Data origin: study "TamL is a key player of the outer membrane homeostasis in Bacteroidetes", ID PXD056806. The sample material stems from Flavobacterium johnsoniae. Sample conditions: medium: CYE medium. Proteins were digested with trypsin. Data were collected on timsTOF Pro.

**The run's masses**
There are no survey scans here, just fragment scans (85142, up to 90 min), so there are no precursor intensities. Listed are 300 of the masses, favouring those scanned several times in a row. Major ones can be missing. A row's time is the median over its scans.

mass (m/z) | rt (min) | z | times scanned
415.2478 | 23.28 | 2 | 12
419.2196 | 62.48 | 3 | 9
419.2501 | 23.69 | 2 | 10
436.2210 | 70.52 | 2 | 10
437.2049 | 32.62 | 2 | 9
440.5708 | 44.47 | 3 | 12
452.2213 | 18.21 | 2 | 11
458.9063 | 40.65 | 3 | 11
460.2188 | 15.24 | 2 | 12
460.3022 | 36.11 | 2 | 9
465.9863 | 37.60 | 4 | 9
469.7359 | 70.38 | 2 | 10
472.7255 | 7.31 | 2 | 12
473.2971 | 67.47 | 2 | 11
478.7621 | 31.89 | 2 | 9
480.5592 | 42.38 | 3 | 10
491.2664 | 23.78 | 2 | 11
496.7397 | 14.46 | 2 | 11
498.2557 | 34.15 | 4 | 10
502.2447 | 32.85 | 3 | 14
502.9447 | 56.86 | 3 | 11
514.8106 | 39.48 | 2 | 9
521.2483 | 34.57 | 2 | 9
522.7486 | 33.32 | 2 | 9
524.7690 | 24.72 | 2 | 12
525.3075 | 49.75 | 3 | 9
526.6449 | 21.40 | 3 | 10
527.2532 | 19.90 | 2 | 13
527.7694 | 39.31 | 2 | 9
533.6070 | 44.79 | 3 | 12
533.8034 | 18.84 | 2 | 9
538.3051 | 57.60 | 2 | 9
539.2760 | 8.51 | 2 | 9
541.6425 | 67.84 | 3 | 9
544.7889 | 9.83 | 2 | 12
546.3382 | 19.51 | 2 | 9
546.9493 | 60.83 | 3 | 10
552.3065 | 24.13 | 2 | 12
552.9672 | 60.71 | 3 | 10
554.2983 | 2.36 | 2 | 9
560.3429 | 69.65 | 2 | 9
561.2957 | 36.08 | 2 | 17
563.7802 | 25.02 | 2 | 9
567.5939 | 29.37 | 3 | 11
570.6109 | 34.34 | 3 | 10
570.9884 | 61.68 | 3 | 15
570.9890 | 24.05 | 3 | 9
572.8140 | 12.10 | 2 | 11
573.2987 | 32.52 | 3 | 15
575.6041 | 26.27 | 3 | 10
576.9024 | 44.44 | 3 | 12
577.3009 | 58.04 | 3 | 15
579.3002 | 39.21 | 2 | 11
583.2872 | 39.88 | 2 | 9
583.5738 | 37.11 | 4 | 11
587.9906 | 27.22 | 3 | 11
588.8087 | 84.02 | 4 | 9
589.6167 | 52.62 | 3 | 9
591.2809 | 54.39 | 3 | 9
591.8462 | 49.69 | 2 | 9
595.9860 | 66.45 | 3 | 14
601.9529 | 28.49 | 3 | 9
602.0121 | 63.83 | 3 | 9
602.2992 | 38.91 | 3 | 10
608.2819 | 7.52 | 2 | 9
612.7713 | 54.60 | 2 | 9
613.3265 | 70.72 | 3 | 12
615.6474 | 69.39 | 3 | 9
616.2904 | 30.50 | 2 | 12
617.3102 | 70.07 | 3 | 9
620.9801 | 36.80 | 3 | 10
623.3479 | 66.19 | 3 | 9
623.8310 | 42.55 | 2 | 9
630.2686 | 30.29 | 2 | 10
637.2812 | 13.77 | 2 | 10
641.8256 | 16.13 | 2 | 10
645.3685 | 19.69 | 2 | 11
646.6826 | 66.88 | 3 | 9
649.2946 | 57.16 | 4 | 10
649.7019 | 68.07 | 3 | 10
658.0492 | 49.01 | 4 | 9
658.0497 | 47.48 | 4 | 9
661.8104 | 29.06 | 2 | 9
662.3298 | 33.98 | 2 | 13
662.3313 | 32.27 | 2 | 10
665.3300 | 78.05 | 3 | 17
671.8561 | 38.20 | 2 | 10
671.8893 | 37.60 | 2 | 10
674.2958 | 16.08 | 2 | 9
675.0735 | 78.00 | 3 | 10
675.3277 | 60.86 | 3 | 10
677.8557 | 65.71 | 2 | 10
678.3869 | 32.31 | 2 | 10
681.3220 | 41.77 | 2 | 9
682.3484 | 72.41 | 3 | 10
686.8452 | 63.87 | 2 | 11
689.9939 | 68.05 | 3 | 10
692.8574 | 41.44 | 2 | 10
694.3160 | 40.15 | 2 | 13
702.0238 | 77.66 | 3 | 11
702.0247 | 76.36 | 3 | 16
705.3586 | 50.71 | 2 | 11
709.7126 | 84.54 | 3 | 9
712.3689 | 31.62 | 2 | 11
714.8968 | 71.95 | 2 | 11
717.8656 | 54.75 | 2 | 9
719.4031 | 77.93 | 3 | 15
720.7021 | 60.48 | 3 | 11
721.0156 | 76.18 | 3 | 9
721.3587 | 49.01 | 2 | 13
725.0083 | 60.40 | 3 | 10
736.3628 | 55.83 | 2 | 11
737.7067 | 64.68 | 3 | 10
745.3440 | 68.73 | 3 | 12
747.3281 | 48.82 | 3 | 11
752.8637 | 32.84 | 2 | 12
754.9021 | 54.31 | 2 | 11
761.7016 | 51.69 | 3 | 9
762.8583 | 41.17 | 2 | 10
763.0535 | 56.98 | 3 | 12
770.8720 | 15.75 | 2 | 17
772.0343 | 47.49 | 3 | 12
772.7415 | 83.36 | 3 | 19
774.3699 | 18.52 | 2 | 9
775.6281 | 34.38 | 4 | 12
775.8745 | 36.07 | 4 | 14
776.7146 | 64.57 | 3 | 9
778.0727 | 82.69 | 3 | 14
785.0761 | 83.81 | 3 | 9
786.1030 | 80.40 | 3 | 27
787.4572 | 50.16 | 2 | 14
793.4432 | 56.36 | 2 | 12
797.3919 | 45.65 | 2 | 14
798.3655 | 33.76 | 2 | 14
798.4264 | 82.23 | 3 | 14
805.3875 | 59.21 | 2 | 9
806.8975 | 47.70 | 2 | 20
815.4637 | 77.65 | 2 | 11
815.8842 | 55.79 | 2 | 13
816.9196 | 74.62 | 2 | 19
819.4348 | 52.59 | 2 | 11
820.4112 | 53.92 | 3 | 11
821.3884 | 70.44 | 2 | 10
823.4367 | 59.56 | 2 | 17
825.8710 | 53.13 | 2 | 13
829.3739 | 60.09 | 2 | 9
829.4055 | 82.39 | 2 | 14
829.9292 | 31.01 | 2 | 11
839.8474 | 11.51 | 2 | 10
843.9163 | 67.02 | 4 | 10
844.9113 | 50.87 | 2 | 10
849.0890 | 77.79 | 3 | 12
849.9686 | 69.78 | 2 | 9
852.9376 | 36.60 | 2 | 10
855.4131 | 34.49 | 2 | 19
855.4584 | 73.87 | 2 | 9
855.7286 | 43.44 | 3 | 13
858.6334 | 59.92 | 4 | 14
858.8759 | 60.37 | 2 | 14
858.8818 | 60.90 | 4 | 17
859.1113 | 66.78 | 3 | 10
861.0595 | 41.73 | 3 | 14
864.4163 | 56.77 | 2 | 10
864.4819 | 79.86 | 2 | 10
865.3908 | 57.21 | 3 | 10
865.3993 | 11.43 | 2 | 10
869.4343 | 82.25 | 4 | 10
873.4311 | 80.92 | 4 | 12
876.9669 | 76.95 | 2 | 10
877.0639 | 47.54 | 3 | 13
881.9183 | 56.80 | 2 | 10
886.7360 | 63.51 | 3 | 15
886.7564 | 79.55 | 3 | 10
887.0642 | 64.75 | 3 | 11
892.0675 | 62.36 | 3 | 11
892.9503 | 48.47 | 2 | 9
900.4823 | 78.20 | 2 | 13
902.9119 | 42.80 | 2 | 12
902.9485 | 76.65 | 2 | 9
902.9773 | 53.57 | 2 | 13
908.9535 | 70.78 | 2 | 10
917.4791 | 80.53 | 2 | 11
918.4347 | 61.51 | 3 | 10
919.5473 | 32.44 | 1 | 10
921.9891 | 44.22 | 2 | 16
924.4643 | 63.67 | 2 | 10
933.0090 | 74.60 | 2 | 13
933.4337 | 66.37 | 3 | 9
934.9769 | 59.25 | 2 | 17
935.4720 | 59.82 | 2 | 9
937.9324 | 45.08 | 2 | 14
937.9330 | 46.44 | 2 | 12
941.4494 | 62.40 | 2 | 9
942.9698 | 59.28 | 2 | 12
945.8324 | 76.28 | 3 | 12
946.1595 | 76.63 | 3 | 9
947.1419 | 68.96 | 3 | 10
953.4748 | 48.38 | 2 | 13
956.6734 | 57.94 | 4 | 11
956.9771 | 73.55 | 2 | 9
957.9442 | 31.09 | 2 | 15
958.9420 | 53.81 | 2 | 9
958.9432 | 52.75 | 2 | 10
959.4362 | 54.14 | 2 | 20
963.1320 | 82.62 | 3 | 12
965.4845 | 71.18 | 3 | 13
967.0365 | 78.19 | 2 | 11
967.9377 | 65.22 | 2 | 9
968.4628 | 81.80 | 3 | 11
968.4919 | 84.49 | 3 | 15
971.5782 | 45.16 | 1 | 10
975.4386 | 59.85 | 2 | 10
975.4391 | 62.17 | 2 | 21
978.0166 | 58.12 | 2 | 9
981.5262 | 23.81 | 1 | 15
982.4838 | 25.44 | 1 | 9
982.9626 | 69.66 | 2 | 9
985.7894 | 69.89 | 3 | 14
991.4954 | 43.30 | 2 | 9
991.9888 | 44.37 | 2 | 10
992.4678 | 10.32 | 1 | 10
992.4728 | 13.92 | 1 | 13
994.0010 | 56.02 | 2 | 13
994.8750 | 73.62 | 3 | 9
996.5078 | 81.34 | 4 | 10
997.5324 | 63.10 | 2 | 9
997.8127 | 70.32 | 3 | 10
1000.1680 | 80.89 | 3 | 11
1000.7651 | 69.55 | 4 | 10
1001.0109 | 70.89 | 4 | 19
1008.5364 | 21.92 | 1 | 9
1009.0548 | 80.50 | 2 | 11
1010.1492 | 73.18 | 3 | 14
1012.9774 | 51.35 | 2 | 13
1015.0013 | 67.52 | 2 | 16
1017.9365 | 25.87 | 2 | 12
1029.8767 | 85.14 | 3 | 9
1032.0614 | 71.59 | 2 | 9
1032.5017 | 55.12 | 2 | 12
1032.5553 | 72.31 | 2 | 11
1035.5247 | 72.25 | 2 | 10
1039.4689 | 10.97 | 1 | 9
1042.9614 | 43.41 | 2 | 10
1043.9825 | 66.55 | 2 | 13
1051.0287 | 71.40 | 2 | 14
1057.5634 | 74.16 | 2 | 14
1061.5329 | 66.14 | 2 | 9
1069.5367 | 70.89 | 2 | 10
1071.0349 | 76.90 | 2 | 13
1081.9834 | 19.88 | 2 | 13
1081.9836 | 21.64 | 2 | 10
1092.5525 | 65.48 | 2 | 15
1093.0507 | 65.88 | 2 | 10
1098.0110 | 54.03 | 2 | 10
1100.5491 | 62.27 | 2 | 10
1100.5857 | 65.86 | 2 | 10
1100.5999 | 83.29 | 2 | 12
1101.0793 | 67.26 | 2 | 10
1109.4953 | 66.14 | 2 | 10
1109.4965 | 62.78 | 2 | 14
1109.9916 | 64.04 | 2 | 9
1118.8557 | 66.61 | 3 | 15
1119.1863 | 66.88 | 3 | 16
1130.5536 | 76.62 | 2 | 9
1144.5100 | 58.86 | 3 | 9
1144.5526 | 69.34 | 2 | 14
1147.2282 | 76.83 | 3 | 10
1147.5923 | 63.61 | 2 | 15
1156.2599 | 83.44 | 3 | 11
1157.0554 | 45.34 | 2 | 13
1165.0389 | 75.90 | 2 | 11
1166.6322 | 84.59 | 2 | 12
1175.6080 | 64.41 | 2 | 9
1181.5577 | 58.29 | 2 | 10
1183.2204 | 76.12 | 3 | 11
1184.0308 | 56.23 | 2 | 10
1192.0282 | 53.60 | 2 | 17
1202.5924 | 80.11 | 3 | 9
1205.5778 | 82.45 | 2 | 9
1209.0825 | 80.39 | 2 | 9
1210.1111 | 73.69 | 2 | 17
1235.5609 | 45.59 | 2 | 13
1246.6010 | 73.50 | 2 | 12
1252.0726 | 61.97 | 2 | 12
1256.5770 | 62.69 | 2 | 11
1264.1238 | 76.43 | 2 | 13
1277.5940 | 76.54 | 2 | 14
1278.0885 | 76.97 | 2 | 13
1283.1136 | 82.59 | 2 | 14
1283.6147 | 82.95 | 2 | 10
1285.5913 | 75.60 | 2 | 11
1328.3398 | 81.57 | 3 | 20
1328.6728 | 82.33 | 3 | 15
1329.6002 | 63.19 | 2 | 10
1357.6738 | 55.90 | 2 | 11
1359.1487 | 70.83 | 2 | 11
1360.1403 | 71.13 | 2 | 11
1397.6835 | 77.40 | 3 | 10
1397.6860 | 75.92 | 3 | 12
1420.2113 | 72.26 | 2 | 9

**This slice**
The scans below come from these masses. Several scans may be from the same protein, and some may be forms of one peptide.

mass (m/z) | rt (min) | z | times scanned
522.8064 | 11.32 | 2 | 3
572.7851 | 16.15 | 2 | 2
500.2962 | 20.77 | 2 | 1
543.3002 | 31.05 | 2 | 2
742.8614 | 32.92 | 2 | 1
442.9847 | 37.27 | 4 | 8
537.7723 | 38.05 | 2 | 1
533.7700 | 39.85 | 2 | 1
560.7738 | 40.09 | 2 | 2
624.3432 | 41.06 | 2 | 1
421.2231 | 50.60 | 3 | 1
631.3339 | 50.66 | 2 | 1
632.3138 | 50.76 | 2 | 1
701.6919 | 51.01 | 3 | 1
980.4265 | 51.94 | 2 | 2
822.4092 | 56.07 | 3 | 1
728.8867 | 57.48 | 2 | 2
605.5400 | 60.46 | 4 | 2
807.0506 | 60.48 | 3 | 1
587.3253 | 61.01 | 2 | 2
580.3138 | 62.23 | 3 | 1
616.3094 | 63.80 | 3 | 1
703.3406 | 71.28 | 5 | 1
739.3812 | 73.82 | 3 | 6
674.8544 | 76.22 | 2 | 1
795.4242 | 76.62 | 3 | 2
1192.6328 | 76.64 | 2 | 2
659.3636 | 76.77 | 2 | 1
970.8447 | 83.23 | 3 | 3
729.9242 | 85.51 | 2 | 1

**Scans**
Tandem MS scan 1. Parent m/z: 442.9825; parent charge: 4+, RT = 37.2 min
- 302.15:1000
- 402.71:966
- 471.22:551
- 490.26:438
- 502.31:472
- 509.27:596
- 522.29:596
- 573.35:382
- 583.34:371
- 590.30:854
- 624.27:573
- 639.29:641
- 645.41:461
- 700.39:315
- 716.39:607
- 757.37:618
Ion assignments:
471.22 → y8++
502.31 → b5
639.29 → y5
757.37 → y13++
Assignment: AIAVFVQVNTSFEESK
P(correct): 0.90
Source protein: Pyridoxal phosphate homeostasis protein (Fjoh_4142, A5FCB3)

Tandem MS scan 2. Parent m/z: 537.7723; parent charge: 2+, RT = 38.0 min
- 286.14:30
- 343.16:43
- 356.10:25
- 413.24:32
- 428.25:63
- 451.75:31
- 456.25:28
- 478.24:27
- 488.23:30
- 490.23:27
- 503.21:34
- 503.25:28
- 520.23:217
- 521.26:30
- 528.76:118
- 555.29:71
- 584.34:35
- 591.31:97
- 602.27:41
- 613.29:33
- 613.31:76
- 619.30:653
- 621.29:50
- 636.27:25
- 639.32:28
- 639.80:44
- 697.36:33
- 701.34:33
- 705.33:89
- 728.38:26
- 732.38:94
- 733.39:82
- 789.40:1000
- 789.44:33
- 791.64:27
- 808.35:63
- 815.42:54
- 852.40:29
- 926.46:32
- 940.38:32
Ion assignments:
286.14 → b3
343.16 → b4
428.25 → a5
451.75 → y8++
456.25 → b5
503.21 → y4-NH3
520.23 → y4
528.76 → prec-H2O++
602.27 → y5-NH3
619.30 → y5
732.38 → y6
789.40 → y7
Assignment: DGIGIVNC[+57.0215]AR
P(correct): 0.99
Source protein: D-isomer specific 2-hydroxyacid dehydrogenase, NAD-binding (Fjoh_2461, A5FH27)

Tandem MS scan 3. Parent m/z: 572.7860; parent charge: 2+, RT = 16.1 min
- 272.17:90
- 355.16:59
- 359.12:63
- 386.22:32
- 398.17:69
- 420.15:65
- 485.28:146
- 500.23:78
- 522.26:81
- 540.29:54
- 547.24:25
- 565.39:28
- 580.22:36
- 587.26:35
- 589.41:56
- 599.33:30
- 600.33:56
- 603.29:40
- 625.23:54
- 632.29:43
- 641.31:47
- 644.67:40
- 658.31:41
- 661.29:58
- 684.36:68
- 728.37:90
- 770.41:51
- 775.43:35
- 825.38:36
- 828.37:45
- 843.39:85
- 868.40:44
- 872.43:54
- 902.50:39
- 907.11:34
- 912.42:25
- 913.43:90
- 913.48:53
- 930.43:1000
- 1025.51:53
Ion assignments:
272.17 → y2
359.12 → internal DEN
485.28 → y4
522.26 → y9++
599.33 → y5
728.37 → y6
825.38 → y7-H2O
843.39 → y7
912.42 → y8-H2O
930.43 → y8
1025.51 → y9-H2O
Assignment: TLSDENVNPR
P(correct): 0.99
Source protein: Efflux transporter, RND family, MFP subunit (Fjoh_3345, A5FEL1)

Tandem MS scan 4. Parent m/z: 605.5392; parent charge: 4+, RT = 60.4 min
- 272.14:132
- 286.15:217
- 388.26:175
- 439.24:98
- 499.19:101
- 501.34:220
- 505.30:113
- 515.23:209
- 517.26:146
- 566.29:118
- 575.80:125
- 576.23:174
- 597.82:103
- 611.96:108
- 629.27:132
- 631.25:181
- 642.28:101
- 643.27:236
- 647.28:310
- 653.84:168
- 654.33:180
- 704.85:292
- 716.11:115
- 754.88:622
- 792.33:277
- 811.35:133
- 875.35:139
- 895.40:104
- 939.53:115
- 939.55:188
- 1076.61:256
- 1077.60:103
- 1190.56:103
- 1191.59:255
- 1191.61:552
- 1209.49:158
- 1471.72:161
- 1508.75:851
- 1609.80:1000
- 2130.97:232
Ion assignments:
388.26 → y4
501.34 → y5
515.23 → b5-H2O
629.27 → b6-H2O
647.28 → b6
653.84 → y12++
754.88 → y14++
792.33 → b7-H2O
939.55 → y9
1076.61 → y10
1508.75 → y14
1609.80 → y15
2130.97 → y19-H2O
Assignment: QAAFDNYTTTDDHGMHIIGLAK
P(correct): 0.90
Source protein: Aminopeptidase (SAMN05444388_101787, A0A1M6Q3V5)

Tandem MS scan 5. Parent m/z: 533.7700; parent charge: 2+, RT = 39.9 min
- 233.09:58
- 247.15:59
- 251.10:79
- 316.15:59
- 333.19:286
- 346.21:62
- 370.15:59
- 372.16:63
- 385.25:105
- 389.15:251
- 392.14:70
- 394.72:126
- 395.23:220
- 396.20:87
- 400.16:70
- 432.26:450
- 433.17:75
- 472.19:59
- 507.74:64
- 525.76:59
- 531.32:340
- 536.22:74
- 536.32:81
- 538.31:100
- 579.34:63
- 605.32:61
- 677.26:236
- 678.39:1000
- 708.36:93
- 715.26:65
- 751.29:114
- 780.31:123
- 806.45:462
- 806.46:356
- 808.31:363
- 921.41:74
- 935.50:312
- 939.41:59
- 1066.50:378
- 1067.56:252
Ion assignments:
233.09 → a2
247.15 → internal FV
333.19 → y3
389.15 → b3
394.72 → y7-H2O++
432.26 → y4
531.32 → y5
536.22 → b4
678.39 → y6
806.45 → y7
935.50 → y8
Assignment: MEQFVVSAR
P(correct): 0.99
Source protein: DNA polymerase III subunit gamma/tau (dnaX, A0A1M5UIV5)

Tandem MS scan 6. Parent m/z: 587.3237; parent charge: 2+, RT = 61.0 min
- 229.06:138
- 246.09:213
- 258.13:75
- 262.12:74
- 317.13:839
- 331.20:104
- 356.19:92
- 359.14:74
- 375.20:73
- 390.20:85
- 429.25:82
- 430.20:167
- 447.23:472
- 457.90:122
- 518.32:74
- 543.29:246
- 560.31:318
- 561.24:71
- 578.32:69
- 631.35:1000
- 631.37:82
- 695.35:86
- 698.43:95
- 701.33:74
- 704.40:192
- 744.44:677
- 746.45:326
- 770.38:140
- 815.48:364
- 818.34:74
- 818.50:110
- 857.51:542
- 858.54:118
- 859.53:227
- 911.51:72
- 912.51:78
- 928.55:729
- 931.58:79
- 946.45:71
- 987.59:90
Ion assignments:
229.06 → b2-NH3
246.09 → b2
317.13 → b3
390.20 → y3
429.25 → internal MALI
430.20 → b4
447.23 → y4
543.29 → b5
560.31 → y5
578.32 → prec-H2O++
631.35 → y6
744.44 → y7
857.51 → y8
911.51 → y9-NH3
912.51 → b9
928.55 → y9
Assignment: NMALIALGQSR
P(correct): 0.99
Source protein: Fe-S oxidoreductase-like protein (Fjoh_4583, A5FB45)

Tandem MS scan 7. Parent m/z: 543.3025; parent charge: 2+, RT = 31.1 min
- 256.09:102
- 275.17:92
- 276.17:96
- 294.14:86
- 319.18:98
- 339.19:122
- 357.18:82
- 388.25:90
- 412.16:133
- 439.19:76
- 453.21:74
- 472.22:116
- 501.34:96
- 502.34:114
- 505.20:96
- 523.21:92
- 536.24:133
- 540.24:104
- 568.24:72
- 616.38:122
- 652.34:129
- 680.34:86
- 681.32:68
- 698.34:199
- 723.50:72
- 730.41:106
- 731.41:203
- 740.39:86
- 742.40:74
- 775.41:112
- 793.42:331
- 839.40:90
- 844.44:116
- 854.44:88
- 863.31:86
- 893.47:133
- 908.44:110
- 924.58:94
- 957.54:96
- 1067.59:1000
Ion assignments:
275.17 → y2
388.25 → y3
453.21 → b4-H2O
501.34 → y4
568.24 → b5-NH3
680.34 → b6-H2O
681.32 → b6-NH3
698.34 → b6
730.41 → y6
793.42 → b7-H2O
844.44 → y7
957.54 → y8
Assignment: QLNDNLIQK
P(correct): 0.99
Source protein: Transglutaminase-like superfamily protein (SAMN05444388_105216, A0A1M5P328)

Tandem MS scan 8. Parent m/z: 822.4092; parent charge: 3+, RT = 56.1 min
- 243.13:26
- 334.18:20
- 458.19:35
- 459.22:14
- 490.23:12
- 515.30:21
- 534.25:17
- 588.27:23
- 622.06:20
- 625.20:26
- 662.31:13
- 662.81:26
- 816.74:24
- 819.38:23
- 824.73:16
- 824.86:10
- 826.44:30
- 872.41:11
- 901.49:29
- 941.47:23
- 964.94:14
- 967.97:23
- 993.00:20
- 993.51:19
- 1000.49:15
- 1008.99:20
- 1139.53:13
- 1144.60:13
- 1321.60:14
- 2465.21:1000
Ion assignments:
458.19 → b4
515.30 → y9++
816.74 → prec-NH3+++
872.41 → b8
901.49 → y8
1144.60 → y10
1321.60 → b12
2465.21 → prec
Assignment: REGDITEAYANTDKANNVLGWK
P(correct): 0.60
Other possibilities: something else 0.40
Source protein: UDP-glucose 4-epimerase (Fjoh_1728, A5FJ52), if the peptide is right

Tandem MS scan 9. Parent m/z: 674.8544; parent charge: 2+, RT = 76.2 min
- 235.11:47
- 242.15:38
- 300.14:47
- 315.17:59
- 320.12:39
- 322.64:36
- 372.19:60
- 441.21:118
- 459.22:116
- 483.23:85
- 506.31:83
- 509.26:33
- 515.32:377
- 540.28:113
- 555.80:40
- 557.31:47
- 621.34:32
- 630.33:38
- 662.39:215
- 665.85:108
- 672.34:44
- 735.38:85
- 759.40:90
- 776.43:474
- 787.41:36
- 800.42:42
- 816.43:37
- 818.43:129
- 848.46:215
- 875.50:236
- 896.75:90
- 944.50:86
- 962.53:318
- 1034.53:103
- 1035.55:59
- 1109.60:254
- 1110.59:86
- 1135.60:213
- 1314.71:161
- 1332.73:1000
Ion assignments:
315.17 → b3
483.23 → b4-H2O
506.31 → y4
509.26 → y8-NH3++
621.34 → y5
665.85 → prec-H2O++
735.38 → y6
848.46 → y7
1034.53 → y8
1135.60 → y9
Assignment: NVTWLNDLAFR
P(correct): 0.99
Source protein: SusC-like TonB-dependent receptor (Fjoh_3945, A5FCW4)

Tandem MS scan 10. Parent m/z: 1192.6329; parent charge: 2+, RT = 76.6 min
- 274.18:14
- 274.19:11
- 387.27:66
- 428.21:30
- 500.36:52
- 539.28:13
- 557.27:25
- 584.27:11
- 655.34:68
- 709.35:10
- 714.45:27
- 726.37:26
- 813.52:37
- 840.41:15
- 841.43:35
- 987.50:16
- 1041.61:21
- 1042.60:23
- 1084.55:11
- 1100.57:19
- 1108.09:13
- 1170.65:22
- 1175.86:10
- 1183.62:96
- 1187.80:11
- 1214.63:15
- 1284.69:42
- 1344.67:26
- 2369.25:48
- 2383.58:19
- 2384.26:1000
Ion assignments:
274.19 → y2
387.27 → y3
428.21 → b4
500.36 → y4
655.34 → b6
709.35 → b7-NH3
714.45 → y6
726.37 → b7
813.52 → y7
840.41 → b8
987.50 → b9
1041.61 → y9
1100.57 → b10
1170.65 → y10
1183.62 → prec-H2O++
1214.63 → b11
1284.69 → y11
2384.26 → prec
Assignment: VAQEQVANFINENNVDVILVR
P(correct): 0.99
Source protein: D-isomer specific 2-hydroxyacid dehydrogenase, NAD-binding (Fjoh_2461, A5FH27)

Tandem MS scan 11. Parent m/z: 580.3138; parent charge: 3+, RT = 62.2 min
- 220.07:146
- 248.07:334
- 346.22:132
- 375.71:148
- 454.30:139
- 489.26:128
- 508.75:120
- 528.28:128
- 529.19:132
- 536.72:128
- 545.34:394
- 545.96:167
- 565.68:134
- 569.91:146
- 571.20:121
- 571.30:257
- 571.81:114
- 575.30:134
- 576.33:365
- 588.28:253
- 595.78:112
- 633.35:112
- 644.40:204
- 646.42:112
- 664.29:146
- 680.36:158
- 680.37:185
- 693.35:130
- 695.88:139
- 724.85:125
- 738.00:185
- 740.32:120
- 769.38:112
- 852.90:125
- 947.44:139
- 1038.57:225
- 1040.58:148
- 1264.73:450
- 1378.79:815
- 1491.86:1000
Ion assignments:
220.07 → a2
248.07 → b2
454.30 → internal INLI
545.34 → y5
576.33 → y10++
588.28 → b5
644.40 → y6
1038.57 → y9
1264.73 → y11
1378.79 → y12
1491.86 → y13
Assignment: SC[+57.0215]INLIHQEVGTVIR
P(correct): 0.99
Source protein: 2-amino-4-hydroxy-6-hydroxymethyldihydropteridine pyrophosphokinase (SAMN05444388_101193, A0A1M5FZY9)

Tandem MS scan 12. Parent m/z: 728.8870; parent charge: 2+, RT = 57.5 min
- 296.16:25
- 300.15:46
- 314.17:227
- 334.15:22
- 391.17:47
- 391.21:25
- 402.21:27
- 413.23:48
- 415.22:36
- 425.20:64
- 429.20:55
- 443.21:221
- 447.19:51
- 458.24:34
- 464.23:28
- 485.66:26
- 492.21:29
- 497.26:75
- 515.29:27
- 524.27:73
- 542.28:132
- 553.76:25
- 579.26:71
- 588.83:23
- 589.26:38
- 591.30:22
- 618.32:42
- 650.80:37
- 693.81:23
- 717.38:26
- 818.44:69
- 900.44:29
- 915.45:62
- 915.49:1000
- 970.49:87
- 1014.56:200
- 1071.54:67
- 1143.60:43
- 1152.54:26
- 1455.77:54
Ion assignments:
296.16 → b3-H2O
300.15 → internal AEV
314.17 → b3
415.22 → a4
425.20 → b4-H2O
443.21 → b4
458.24 → y8++
524.27 → b5-H2O
542.28 → b5
618.32 → y5
717.38 → y6
818.44 → y7
915.49 → y8
1014.56 → y9
1143.60 → y10
Assignment: ELAEVPTVDIQSR
P(correct): 0.99
Source protein: SusC-like TonB-dependent receptor (Fjoh_3945, A5FCW4)

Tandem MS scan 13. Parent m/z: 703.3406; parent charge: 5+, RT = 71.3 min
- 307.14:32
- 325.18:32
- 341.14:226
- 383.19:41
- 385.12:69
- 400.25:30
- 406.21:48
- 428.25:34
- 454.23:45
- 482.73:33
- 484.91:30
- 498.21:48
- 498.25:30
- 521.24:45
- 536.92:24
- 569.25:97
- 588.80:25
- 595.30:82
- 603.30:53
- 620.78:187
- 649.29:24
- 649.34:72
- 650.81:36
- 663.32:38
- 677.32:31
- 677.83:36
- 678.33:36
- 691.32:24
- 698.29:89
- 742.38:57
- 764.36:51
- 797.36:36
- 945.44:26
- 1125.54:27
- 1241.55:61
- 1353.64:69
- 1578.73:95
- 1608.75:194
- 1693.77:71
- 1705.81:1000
Ion assignments: no assignments
Assignment: unknown
Seems to contain ions of: SHC[+57.0215]IAEVEKDAIPENLPPLTADFAEDKDVC[+57.0215]K, 5+, precursor 703.14. Ions: y2 307.14, b4 498.21, y4 521.24, b5 569.25, y5 649.34, b6 698.29, y6 764.36, b7 797.36, b12 1353.64, y14 1608.75, y15 1705.81

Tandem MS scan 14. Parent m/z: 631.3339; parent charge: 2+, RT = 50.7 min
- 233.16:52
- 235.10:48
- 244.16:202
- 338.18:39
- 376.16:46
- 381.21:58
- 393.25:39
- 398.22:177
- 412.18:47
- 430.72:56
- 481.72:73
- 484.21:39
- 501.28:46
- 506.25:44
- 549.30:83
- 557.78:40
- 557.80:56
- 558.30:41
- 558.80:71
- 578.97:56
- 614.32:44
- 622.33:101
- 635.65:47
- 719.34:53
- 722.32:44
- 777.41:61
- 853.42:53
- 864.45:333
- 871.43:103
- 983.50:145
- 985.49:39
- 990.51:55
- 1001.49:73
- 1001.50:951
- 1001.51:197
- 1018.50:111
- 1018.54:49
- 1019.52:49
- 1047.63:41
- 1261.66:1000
Ion assignments:
233.16 → a2
244.16 → y2
338.18 → internal IHS
398.22 → b3
549.30 → y5
557.80 → y10++
622.33 → prec-H2O++
777.41 → y7
853.42 → b8-H2O
864.45 → y8
871.43 → b8
983.50 → y9-H2O
1001.50 → y9
1018.50 → b9
1261.66 → prec
Assignment: FIHSDLTGFPK
P(correct): 0.99
Source protein: Fe-S oxidoreductase-like protein (Fjoh_4583, A5FB45)

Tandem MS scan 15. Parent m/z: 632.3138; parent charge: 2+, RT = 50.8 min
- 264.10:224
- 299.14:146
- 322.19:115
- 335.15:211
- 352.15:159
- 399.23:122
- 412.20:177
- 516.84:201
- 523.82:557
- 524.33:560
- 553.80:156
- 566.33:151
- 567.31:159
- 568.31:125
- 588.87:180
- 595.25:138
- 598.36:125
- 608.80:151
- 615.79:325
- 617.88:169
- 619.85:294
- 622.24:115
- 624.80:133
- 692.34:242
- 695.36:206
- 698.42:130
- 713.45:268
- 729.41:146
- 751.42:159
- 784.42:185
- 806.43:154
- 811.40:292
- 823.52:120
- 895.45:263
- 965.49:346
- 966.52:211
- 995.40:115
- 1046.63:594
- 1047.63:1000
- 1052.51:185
Ion assignments:
299.14 → b3
322.19 → y2
412.20 → y6++
695.36 → y5
811.40 → b8
965.49 → y8
1052.51 → y9
Assignment: NPSAAQEIMFR
P(correct): 0.99
Source protein: SusC-like TonB-dependent receptor (Fjoh_3945, A5FCW4)

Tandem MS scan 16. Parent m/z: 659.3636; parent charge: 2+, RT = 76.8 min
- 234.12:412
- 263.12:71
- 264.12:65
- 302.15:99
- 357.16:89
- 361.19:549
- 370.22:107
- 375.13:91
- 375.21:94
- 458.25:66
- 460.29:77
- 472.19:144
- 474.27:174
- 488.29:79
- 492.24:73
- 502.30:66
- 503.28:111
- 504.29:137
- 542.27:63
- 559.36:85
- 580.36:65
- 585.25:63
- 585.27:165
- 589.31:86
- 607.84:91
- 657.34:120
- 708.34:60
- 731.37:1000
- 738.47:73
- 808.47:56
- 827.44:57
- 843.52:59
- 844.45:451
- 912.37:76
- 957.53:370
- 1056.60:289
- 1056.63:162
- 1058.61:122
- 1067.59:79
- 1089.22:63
Ion assignments:
234.12 → a2
357.16 → internal PMQ
361.19 → b3
375.13 → internal MQD
472.19 → internal PMQD
474.27 → b4
503.28 → y4
585.27 → internal PMQDL
731.37 → y6
827.44 → y7-NH3
844.45 → y7
957.53 → y8
1056.60 → y9
Assignment: NFVLLPMQDLK
P(correct): 0.99
Source protein: 2-amino-4-hydroxy-6-hydroxymethyldihydropteridine pyrophosphokinase (SAMN05444388_101193, A0A1M5FZY9)

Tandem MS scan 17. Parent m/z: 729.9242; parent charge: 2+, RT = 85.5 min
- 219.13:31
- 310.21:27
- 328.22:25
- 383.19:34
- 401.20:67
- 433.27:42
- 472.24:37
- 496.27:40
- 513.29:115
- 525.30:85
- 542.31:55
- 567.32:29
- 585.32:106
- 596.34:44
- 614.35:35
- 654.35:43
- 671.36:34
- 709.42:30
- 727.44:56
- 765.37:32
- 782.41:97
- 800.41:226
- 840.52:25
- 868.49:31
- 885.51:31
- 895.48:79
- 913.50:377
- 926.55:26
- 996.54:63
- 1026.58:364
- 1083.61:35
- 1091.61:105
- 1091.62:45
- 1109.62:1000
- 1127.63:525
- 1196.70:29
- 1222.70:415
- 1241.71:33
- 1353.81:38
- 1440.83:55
Ion assignments:
219.13 → y2
310.21 → internal IIT-H2O
328.22 → internal IIT
383.19 → b4-H2O
401.20 → b4
433.27 → y4
496.27 → b5-H2O
567.32 → b6-H2O
585.32 → b6
654.35 → b7-H2O
782.41 → b8-H2O
800.41 → b8
885.51 → a9
895.48 → b9-H2O
913.50 → b9
1026.58 → b10
1109.62 → b11-H2O
1127.63 → b11
1222.70 → b12-H2O
1353.81 → b13
Assignment: IGTELASQIITLLS
P(correct): 0.99
Source protein: D-isomer specific 2-hydroxyacid dehydrogenase, NAD-binding (Fjoh_2461, A5FH27)

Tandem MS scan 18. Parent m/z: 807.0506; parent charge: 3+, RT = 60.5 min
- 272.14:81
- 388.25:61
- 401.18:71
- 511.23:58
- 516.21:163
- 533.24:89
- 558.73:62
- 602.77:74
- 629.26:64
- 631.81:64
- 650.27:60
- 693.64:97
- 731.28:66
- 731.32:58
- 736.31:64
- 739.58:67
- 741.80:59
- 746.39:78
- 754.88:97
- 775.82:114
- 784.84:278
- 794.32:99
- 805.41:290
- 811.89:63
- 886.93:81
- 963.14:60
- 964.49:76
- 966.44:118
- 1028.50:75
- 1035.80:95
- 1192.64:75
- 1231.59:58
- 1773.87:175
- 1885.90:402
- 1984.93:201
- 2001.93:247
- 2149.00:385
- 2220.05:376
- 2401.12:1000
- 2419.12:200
Ion assignments:
388.25 → y4
401.18 → b4-NH3
516.21 → b5-NH3
533.24 → b5
629.26 → b6-H2O
754.88 → y14++
805.41 → y15++
886.93 → y16++
1984.93 → y18-NH3
2001.93 → y18
2149.00 → y19
2220.05 → y20
2419.12 → prec
Assignment: QAAFDNYTTTDDHGMHIIGLAK
P(correct): 0.90
Source protein: Aminopeptidase (SAMN05444388_101787, A0A1M6Q3V5)

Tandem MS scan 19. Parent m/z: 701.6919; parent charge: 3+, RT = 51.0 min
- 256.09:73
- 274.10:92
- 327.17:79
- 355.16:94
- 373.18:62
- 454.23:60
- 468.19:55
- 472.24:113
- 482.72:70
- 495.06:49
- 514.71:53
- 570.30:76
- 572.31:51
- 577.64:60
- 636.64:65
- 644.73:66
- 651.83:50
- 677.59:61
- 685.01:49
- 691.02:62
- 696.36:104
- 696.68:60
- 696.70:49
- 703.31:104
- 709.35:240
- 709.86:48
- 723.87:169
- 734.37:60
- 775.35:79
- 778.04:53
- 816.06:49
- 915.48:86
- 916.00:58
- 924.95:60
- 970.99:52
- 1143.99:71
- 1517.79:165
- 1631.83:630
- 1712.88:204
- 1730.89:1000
Ion assignments:
256.09 → b3-H2O
274.10 → b3
355.16 → b4-H2O
373.18 → b4
454.23 → b5-H2O
472.24 → b5
723.87 → y13++
915.48 → y17++
1517.79 → y14
1631.83 → y15
1712.88 → y16-H2O
1730.89 → y16
Assignment: DGTVVNANQGISTIDKDDLK
P(correct): 0.90
Source protein: SusC-like TonB-dependent receptor (Fjoh_3945, A5FCW4)

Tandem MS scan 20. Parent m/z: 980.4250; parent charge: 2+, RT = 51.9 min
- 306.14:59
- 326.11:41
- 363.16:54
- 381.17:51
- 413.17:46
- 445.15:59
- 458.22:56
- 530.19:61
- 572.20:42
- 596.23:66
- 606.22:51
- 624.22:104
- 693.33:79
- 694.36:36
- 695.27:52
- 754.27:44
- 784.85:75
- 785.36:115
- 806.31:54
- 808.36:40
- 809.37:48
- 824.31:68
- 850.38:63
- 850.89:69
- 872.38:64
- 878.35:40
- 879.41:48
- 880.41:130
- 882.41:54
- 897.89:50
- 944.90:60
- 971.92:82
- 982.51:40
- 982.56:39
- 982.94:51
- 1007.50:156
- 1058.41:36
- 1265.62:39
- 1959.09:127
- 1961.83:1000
Ion assignments:
458.22 → internal AEEK
606.22 → b5-H2O
624.22 → b5
693.33 → y6
695.27 → b6
784.85 → y14++
785.36 → y14++ M+1
806.31 → b7-H2O
808.36 → y7
824.31 → b7
879.41 → y8
897.89 → y16-H2O++
971.92 → prec-NH3++
1007.50 → y9
Assignment: FDEMTAEEKADMFNGPK
P(correct): 0.99
Source protein: Aminopeptidase (SAMN05444388_101787, A0A1M6Q3V5)

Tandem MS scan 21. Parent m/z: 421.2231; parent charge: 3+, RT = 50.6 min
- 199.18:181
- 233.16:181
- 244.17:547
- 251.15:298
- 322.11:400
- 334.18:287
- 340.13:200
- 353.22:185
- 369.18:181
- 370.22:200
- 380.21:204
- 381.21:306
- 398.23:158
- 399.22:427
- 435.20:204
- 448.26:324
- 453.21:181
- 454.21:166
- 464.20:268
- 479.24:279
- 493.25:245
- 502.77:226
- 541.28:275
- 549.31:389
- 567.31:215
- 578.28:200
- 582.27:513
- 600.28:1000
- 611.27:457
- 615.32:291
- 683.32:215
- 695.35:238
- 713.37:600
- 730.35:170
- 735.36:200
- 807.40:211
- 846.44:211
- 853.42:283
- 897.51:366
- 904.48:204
Same neutral mass as scan 14, at another charge and at about the same time. Recurring here: scan 14's b3, y2 and y5.
Ion assignments:
233.16 → a2
244.17 → y2
251.15 → internal IH
340.13 → internal HSD
370.22 → a3
380.21 → b3-H2O
398.23 → b3
448.26 → y4
453.21 → internal IHSD
549.31 → y5
582.27 → b5-H2O
600.28 → b5
695.35 → b6-H2O
713.37 → b6
846.44 → y8-H2O
853.42 → b8-H2O
Assignment: FIHSDLTGFPK
P(correct): 0.99
Source protein: Fe-S oxidoreductase-like protein (Fjoh_4583, A5FB45)

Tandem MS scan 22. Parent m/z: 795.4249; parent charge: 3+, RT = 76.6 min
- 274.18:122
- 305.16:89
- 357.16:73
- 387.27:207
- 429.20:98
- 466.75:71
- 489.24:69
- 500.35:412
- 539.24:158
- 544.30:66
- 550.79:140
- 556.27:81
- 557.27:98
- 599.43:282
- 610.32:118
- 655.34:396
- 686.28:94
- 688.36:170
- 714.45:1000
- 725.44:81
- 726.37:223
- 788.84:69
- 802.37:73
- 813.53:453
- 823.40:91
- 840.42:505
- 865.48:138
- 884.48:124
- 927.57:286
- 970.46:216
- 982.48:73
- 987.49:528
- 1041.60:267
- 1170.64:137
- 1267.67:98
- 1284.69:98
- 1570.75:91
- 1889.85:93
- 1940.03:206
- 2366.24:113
The same neutral mass as scan 10, in a different charge state and at about the same time. Recurring here: scan 10's y2, y3, y4, y6, y7, y9, y10 and y11.
Ion assignments:
274.18 → y2
387.27 → y3
489.24 → internal NFIN
500.35 → y4
539.24 → b5-NH3
556.27 → b5
599.43 → y5
655.34 → b6
714.45 → y6
726.37 → b7
813.53 → y7
823.40 → b8-NH3
840.42 → b8
865.48 → y15++
927.57 → y8
970.46 → b9-NH3
987.49 → b9
1041.60 → y9
1170.64 → y10
1267.67 → y11-NH3
1284.69 → y11
1940.03 → y17-NH3
Assignment: VAQEQVANFINENNVDVILVR
P(correct): 0.99
Source protein: D-isomer specific 2-hydroxyacid dehydrogenase, NAD-binding (Fjoh_2461, A5FH27)

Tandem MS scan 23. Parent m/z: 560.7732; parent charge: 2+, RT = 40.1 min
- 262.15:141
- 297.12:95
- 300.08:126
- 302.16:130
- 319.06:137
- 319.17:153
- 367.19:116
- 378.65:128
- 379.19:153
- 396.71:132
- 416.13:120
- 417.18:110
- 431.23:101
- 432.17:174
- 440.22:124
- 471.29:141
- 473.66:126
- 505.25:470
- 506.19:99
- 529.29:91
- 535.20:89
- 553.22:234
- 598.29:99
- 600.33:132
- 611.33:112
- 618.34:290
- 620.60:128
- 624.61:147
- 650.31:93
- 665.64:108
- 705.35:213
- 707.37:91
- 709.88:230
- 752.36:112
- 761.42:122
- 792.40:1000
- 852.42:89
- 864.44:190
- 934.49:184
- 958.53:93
Ion assignments:
262.15 → y2
319.17 → y3
396.71 → y7++
505.25 → y4
598.29 → b7-H2O
600.33 → y5-H2O
618.34 → y5
705.35 → y6
792.40 → y7
934.49 → y9
Assignment: DAAASSIWGSR
P(correct): 0.99
Source protein: SusC-like TonB-dependent receptor (Fjoh_3945, A5FCW4)

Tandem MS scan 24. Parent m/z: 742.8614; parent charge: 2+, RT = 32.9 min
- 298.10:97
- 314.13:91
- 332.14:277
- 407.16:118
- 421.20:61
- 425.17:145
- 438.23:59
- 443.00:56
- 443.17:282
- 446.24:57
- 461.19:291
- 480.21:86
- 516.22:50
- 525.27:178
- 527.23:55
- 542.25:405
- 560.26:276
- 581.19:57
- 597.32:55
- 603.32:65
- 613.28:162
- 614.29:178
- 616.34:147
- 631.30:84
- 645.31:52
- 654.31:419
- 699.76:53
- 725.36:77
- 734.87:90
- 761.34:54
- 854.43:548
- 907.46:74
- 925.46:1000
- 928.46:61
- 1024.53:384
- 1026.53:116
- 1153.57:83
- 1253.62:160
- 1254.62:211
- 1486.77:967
Ion assignments:
314.13 → b3-H2O
332.14 → b3
421.20 → y3-NH3
438.23 → y3
443.17 → b4-H2O
461.19 → b4
525.27 → y4
542.25 → b5-H2O
560.26 → b5
613.28 → b6-H2O
631.30 → b6
654.31 → y5
854.43 → y7
907.46 → y8-H2O
925.46 → y8
1024.53 → y9
1153.57 → y10
1254.62 → y11
Assignment: ETTEVALSESQYK
P(correct): 0.99
Source protein: Efflux transporter, RND family, MFP subunit (Fjoh_3345, A5FEL1)

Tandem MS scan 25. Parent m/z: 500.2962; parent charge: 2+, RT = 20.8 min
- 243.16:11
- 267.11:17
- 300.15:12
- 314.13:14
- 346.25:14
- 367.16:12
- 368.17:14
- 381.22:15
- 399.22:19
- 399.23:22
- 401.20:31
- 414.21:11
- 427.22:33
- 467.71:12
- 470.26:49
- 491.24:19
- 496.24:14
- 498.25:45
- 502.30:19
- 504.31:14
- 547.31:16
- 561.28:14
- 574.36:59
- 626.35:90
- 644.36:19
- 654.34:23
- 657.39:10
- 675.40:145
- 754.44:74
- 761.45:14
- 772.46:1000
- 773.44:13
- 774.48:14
Ion assignments:
346.25 → y3
401.20 → internal TDIA
427.22 → internal IPTD
574.36 → y5
626.35 → a7
654.34 → b7
657.39 → y6-H2O
675.40 → y6
754.44 → y7-H2O
772.46 → y7
Assignment: GGIPTDIAKK
P(correct): 0.80
Other possibilities: GGIPSEIAKK 0.10
Source protein: Aminopeptidase (SAMN05444388_101787, A0A1M6Q3V5), if the peptide is right

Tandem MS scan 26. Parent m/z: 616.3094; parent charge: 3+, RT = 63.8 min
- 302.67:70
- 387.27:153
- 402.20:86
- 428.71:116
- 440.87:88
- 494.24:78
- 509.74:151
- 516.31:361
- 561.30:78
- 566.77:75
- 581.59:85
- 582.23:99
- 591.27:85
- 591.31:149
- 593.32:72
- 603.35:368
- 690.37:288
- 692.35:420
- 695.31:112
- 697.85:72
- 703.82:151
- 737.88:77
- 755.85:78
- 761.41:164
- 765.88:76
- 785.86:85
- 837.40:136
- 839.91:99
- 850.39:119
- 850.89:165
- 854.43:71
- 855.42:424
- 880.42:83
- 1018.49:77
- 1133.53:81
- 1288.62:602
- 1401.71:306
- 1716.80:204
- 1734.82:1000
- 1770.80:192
Ion assignments: no assignments
Assignment: unassigned
Seems to contain ions of: EGIDDAKHNLQDSFEASSEVLR, 4+, precursor 615.80. Ions: y3 387.27, y4 516.31, y5 603.35, y6 690.37, y7 761.41, b16 1770.80

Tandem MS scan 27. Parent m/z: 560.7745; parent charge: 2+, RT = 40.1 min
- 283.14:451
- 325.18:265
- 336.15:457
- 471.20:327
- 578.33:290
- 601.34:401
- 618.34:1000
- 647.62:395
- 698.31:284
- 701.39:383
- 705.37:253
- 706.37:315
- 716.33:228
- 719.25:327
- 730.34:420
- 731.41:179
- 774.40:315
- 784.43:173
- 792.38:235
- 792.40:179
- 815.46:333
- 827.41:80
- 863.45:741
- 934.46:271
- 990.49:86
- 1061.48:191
The same precursor as scan 23 and at about the same time. Shared peaks include that scan's y5, y6 and y7.
Ion assignments:
618.34 → y5
705.37 → y6
774.40 → y7-H2O
792.40 → y7
863.45 → y8
934.46 → y9
Assignment: DAAASSIWGSR
P(correct): 0.99
Source protein: SusC-like TonB-dependent receptor (Fjoh_3945, A5FCW4)

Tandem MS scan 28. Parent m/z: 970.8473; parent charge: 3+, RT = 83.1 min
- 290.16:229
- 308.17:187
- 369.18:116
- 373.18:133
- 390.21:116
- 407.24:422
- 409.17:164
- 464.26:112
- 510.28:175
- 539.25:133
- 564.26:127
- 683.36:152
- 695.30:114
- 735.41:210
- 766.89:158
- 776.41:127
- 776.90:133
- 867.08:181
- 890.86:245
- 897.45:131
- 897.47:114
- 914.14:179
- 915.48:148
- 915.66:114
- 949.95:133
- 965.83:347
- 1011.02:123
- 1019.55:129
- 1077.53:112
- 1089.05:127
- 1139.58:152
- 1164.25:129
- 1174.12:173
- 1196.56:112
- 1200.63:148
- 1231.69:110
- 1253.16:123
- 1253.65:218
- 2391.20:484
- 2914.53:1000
Ion assignments:
290.16 → b3-H2O
308.17 → b3
407.24 → b4
464.26 → internal HVIN
510.28 → y9++
735.41 → b7
766.89 → b16-H2O++
914.14 → y26+++
1011.02 → b20-H2O++
1019.55 → y9
1231.69 → y11
2391.20 → y23
Assignment: GIHVINTPASSSESVAELVFGHLFSGVR
P(correct): 0.60
Other possibilities: something else 0.40
Source protein: D-isomer specific 2-hydroxyacid dehydrogenase, NAD-binding (Fjoh_2461, A5FH27), if the peptide is right

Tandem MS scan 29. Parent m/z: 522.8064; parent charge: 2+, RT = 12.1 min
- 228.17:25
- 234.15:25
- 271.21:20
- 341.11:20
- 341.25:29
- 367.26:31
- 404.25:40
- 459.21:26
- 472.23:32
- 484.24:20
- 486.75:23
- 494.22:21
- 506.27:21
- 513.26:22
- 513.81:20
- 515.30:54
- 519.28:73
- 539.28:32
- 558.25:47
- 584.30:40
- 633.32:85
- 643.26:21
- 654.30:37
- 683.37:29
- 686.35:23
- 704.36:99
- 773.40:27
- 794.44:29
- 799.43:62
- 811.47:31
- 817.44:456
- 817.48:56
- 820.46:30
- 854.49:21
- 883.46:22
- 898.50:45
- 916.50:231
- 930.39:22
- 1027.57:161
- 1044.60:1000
Ion assignments:
228.17 → b2
341.25 → b3
404.25 → y4
513.81 → prec-H2O++
519.28 → y5
633.32 → y6
686.35 → y7-H2O
704.36 → y7
794.44 → b8-NH3
799.43 → y8-H2O
811.47 → b8
817.44 → y8
898.50 → b9
916.50 → y9
1044.60 → prec
Assignment: KVLANDGISK
P(correct): 0.99
Source protein: D-isomer specific 2-hydroxyacid dehydrogenase, NAD-binding (Fjoh_2461, A5FH27)

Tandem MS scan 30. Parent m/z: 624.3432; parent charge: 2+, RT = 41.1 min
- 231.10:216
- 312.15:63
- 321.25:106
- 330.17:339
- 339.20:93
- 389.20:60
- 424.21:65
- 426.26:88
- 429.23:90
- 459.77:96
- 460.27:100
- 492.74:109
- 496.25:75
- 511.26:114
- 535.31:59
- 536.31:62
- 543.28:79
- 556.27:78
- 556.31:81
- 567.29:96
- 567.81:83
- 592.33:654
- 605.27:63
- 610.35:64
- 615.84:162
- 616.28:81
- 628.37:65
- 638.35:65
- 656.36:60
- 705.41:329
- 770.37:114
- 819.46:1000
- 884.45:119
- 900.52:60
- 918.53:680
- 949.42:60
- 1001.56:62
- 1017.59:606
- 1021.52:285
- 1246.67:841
Ion assignments:
231.10 → b2
312.15 → b3-H2O
330.17 → b3
389.20 → internal TTSV
429.23 → b4
459.77 → y9++
535.31 → y5
543.28 → b5
592.33 → y6
615.84 → prec-NH3++
628.37 → a6
638.35 → b6-H2O
656.36 → b6
705.41 → y7
819.46 → y8
900.52 → y9-H2O
918.53 → y9
1017.59 → y10
Assignment: TEVVNLGTTSVK
P(correct): 0.99
Source protein: Aminopeptidase (SAMN05444388_101787, A0A1M6Q3V5)

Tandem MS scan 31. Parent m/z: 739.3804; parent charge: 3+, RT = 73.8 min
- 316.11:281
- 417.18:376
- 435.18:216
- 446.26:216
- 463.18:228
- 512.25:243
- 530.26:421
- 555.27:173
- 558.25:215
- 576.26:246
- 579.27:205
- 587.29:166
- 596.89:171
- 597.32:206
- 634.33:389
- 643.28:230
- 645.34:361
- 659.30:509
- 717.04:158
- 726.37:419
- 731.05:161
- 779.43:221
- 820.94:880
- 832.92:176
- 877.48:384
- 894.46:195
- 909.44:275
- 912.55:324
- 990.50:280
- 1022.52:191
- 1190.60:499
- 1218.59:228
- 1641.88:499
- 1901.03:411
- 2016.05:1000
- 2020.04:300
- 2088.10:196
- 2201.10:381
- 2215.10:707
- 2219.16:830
Ion assignments:
316.11 → b3
446.26 → y4
463.18 → b4
558.25 → b5-H2O
576.26 → b5
587.29 → y11-NH3++
645.34 → y12++
659.30 → b6-H2O
779.43 → y7
820.94 → y15++
877.48 → y16++
894.46 → y8
909.44 → b8-H2O
1022.52 → y9
1190.60 → y11
1901.03 → y17
2016.05 → y18
Assignment: EADFITLHVPAQDGYIIGEK
P(correct): 0.99
Source protein: D-isomer specific 2-hydroxyacid dehydrogenase, NAD-binding (Fjoh_2461, A5FH27)

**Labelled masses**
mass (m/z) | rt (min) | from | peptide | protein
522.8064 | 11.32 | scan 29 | KVLANDGISK | D-isomer specific 2-hydroxyacid dehydrogenase, NAD-binding (A5FH27)
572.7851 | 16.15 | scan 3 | TLSDENVNPR | Efflux transporter, RND family, MFP subunit (A5FEL1)
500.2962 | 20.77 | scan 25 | GGIPTDIAKK (uncertain) | Aminopeptidase (A0A1M6Q3V5), if the peptide is right
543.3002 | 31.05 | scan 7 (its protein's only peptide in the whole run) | QLNDNLIQK | Transglutaminase-like superfamily protein (A0A1M5P328) (rests on one peptide)
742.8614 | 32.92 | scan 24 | ETTEVALSESQYK | Efflux transporter, RND family, MFP subunit (A5FEL1)
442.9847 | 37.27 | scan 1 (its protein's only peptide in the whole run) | AIAVFVQVNTSFEESK | Pyridoxal phosphate homeostasis protein (A5FCB3) (rests on one peptide)
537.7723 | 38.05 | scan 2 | DGIGIVNC[+57.0215]AR | D-isomer specific 2-hydroxyacid dehydrogenase, NAD-binding (A5FH27)
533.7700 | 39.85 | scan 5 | MEQFVVSAR | dnaX
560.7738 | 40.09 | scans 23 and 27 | DAAASSIWGSR | SusC-like TonB-dependent receptor (A5FCW4)
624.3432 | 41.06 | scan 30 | TEVVNLGTTSVK | Aminopeptidase (A0A1M6Q3V5)
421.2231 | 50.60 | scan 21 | FIHSDLTGFPK | Fe-S oxidoreductase-like protein (A5FB45)
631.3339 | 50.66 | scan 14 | FIHSDLTGFPK | Fe-S oxidoreductase-like protein (A5FB45)
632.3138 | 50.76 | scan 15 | NPSAAQEIMFR | SusC-like TonB-dependent receptor (A5FCW4)
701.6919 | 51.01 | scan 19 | DGTVVNANQGISTIDKDDLK | SusC-like TonB-dependent receptor (A5FCW4)
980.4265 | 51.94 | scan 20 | FDEMTAEEKADMFNGPK | Aminopeptidase (A0A1M6Q3V5)
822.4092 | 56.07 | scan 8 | REGDITEAYANTDKANNVLGWK (uncertain) | UDP-glucose 4-epimerase (A5FJ52), if the peptide is right
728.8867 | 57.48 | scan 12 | ELAEVPTVDIQSR | SusC-like TonB-dependent receptor (A5FCW4)
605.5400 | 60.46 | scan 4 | QAAFDNYTTTDDHGMHIIGLAK | Aminopeptidase (A0A1M6Q3V5)
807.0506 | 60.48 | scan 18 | QAAFDNYTTTDDHGMHIIGLAK | Aminopeptidase (A0A1M6Q3V5)
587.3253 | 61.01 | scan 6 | NMALIALGQSR | Fe-S oxidoreductase-like protein (A5FB45)
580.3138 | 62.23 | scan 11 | SC[+57.0215]INLIHQEVGTVIR | 2-amino-4-hydroxy-6-hydroxymethyldihydropteridine pyrophosphokinase (A0A1M5FZY9)
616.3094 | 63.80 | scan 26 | unassigned | -
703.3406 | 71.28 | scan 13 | unassigned | -
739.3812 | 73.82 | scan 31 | EADFITLHVPAQDGYIIGEK | D-isomer specific 2-hydroxyacid dehydrogenase, NAD-binding (A5FH27)
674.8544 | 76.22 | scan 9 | NVTWLNDLAFR | SusC-like TonB-dependent receptor (A5FCW4)
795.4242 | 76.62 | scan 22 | VAQEQVANFINENNVDVILVR | D-isomer specific 2-hydroxyacid dehydrogenase, NAD-binding (A5FH27)
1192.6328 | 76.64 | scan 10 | VAQEQVANFINENNVDVILVR | D-isomer specific 2-hydroxyacid dehydrogenase, NAD-binding (A5FH27)
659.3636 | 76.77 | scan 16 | NFVLLPMQDLK | 2-amino-4-hydroxy-6-hydroxymethyldihydropteridine pyrophosphokinase (A0A1M5FZY9)
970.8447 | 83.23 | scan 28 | GIHVINTPASSSESVAELVFGHLFSGVR (uncertain) | D-isomer specific 2-hydroxyacid dehydrogenase, NAD-binding (A5FH27), if the peptide is right
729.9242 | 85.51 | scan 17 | IGTELASQIITLLS | D-isomer specific 2-hydroxyacid dehydrogenase, NAD-binding (A5FH27)

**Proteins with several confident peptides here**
- Scans 2, 10, 17, 22, 29 and 31: 5 peptides of D-isomer specific 2-hydroxyacid dehydrogenase, NAD-binding (Fjoh_2461, A5FH27). These scans cover residues 2-11, 29-49, 209-228, 235-244 and 303-316 of its 316 residues. Scan 28 may belong here too.
- Scans 3 and 24: 2 peptides of Efflux transporter, RND family, MFP subunit (Fjoh_3345, A5FEL1). These scans cover residues 57-69 and 162-171 of its 421 residues.
- Scans 4, 18, 20 and 30: 3 peptides of Aminopeptidase (SAMN05444388_101787, A0A1M6Q3V5). These scans cover residues 47-58, 295-311 and 322-343 of its 398 residues. Scan 25 may belong here too.
- Scans 6, 14 and 21: 2 peptides of Fe-S oxidoreductase-like protein (Fjoh_4583, A5FB45). These scans cover residues 49-59 and 140-150 of its 443 residues.
- Scans 9, 12, 15, 19, 23 and 27: 5 peptides of SusC-like TonB-dependent receptor (Fjoh_3945, A5FCW4). These scans cover residues 240-252, 326-336, 405-415, 804-814 and 996-1015 of its 1189 residues.
- Scans 11 and 16: 2 peptides of 2-amino-4-hydroxy-6-hydroxymethyldihydropteridine pyrophosphokinase (SAMN05444388_101193, A0A1M5FZY9). These scans cover residues 24-38 and 125-135 of its 377 residues.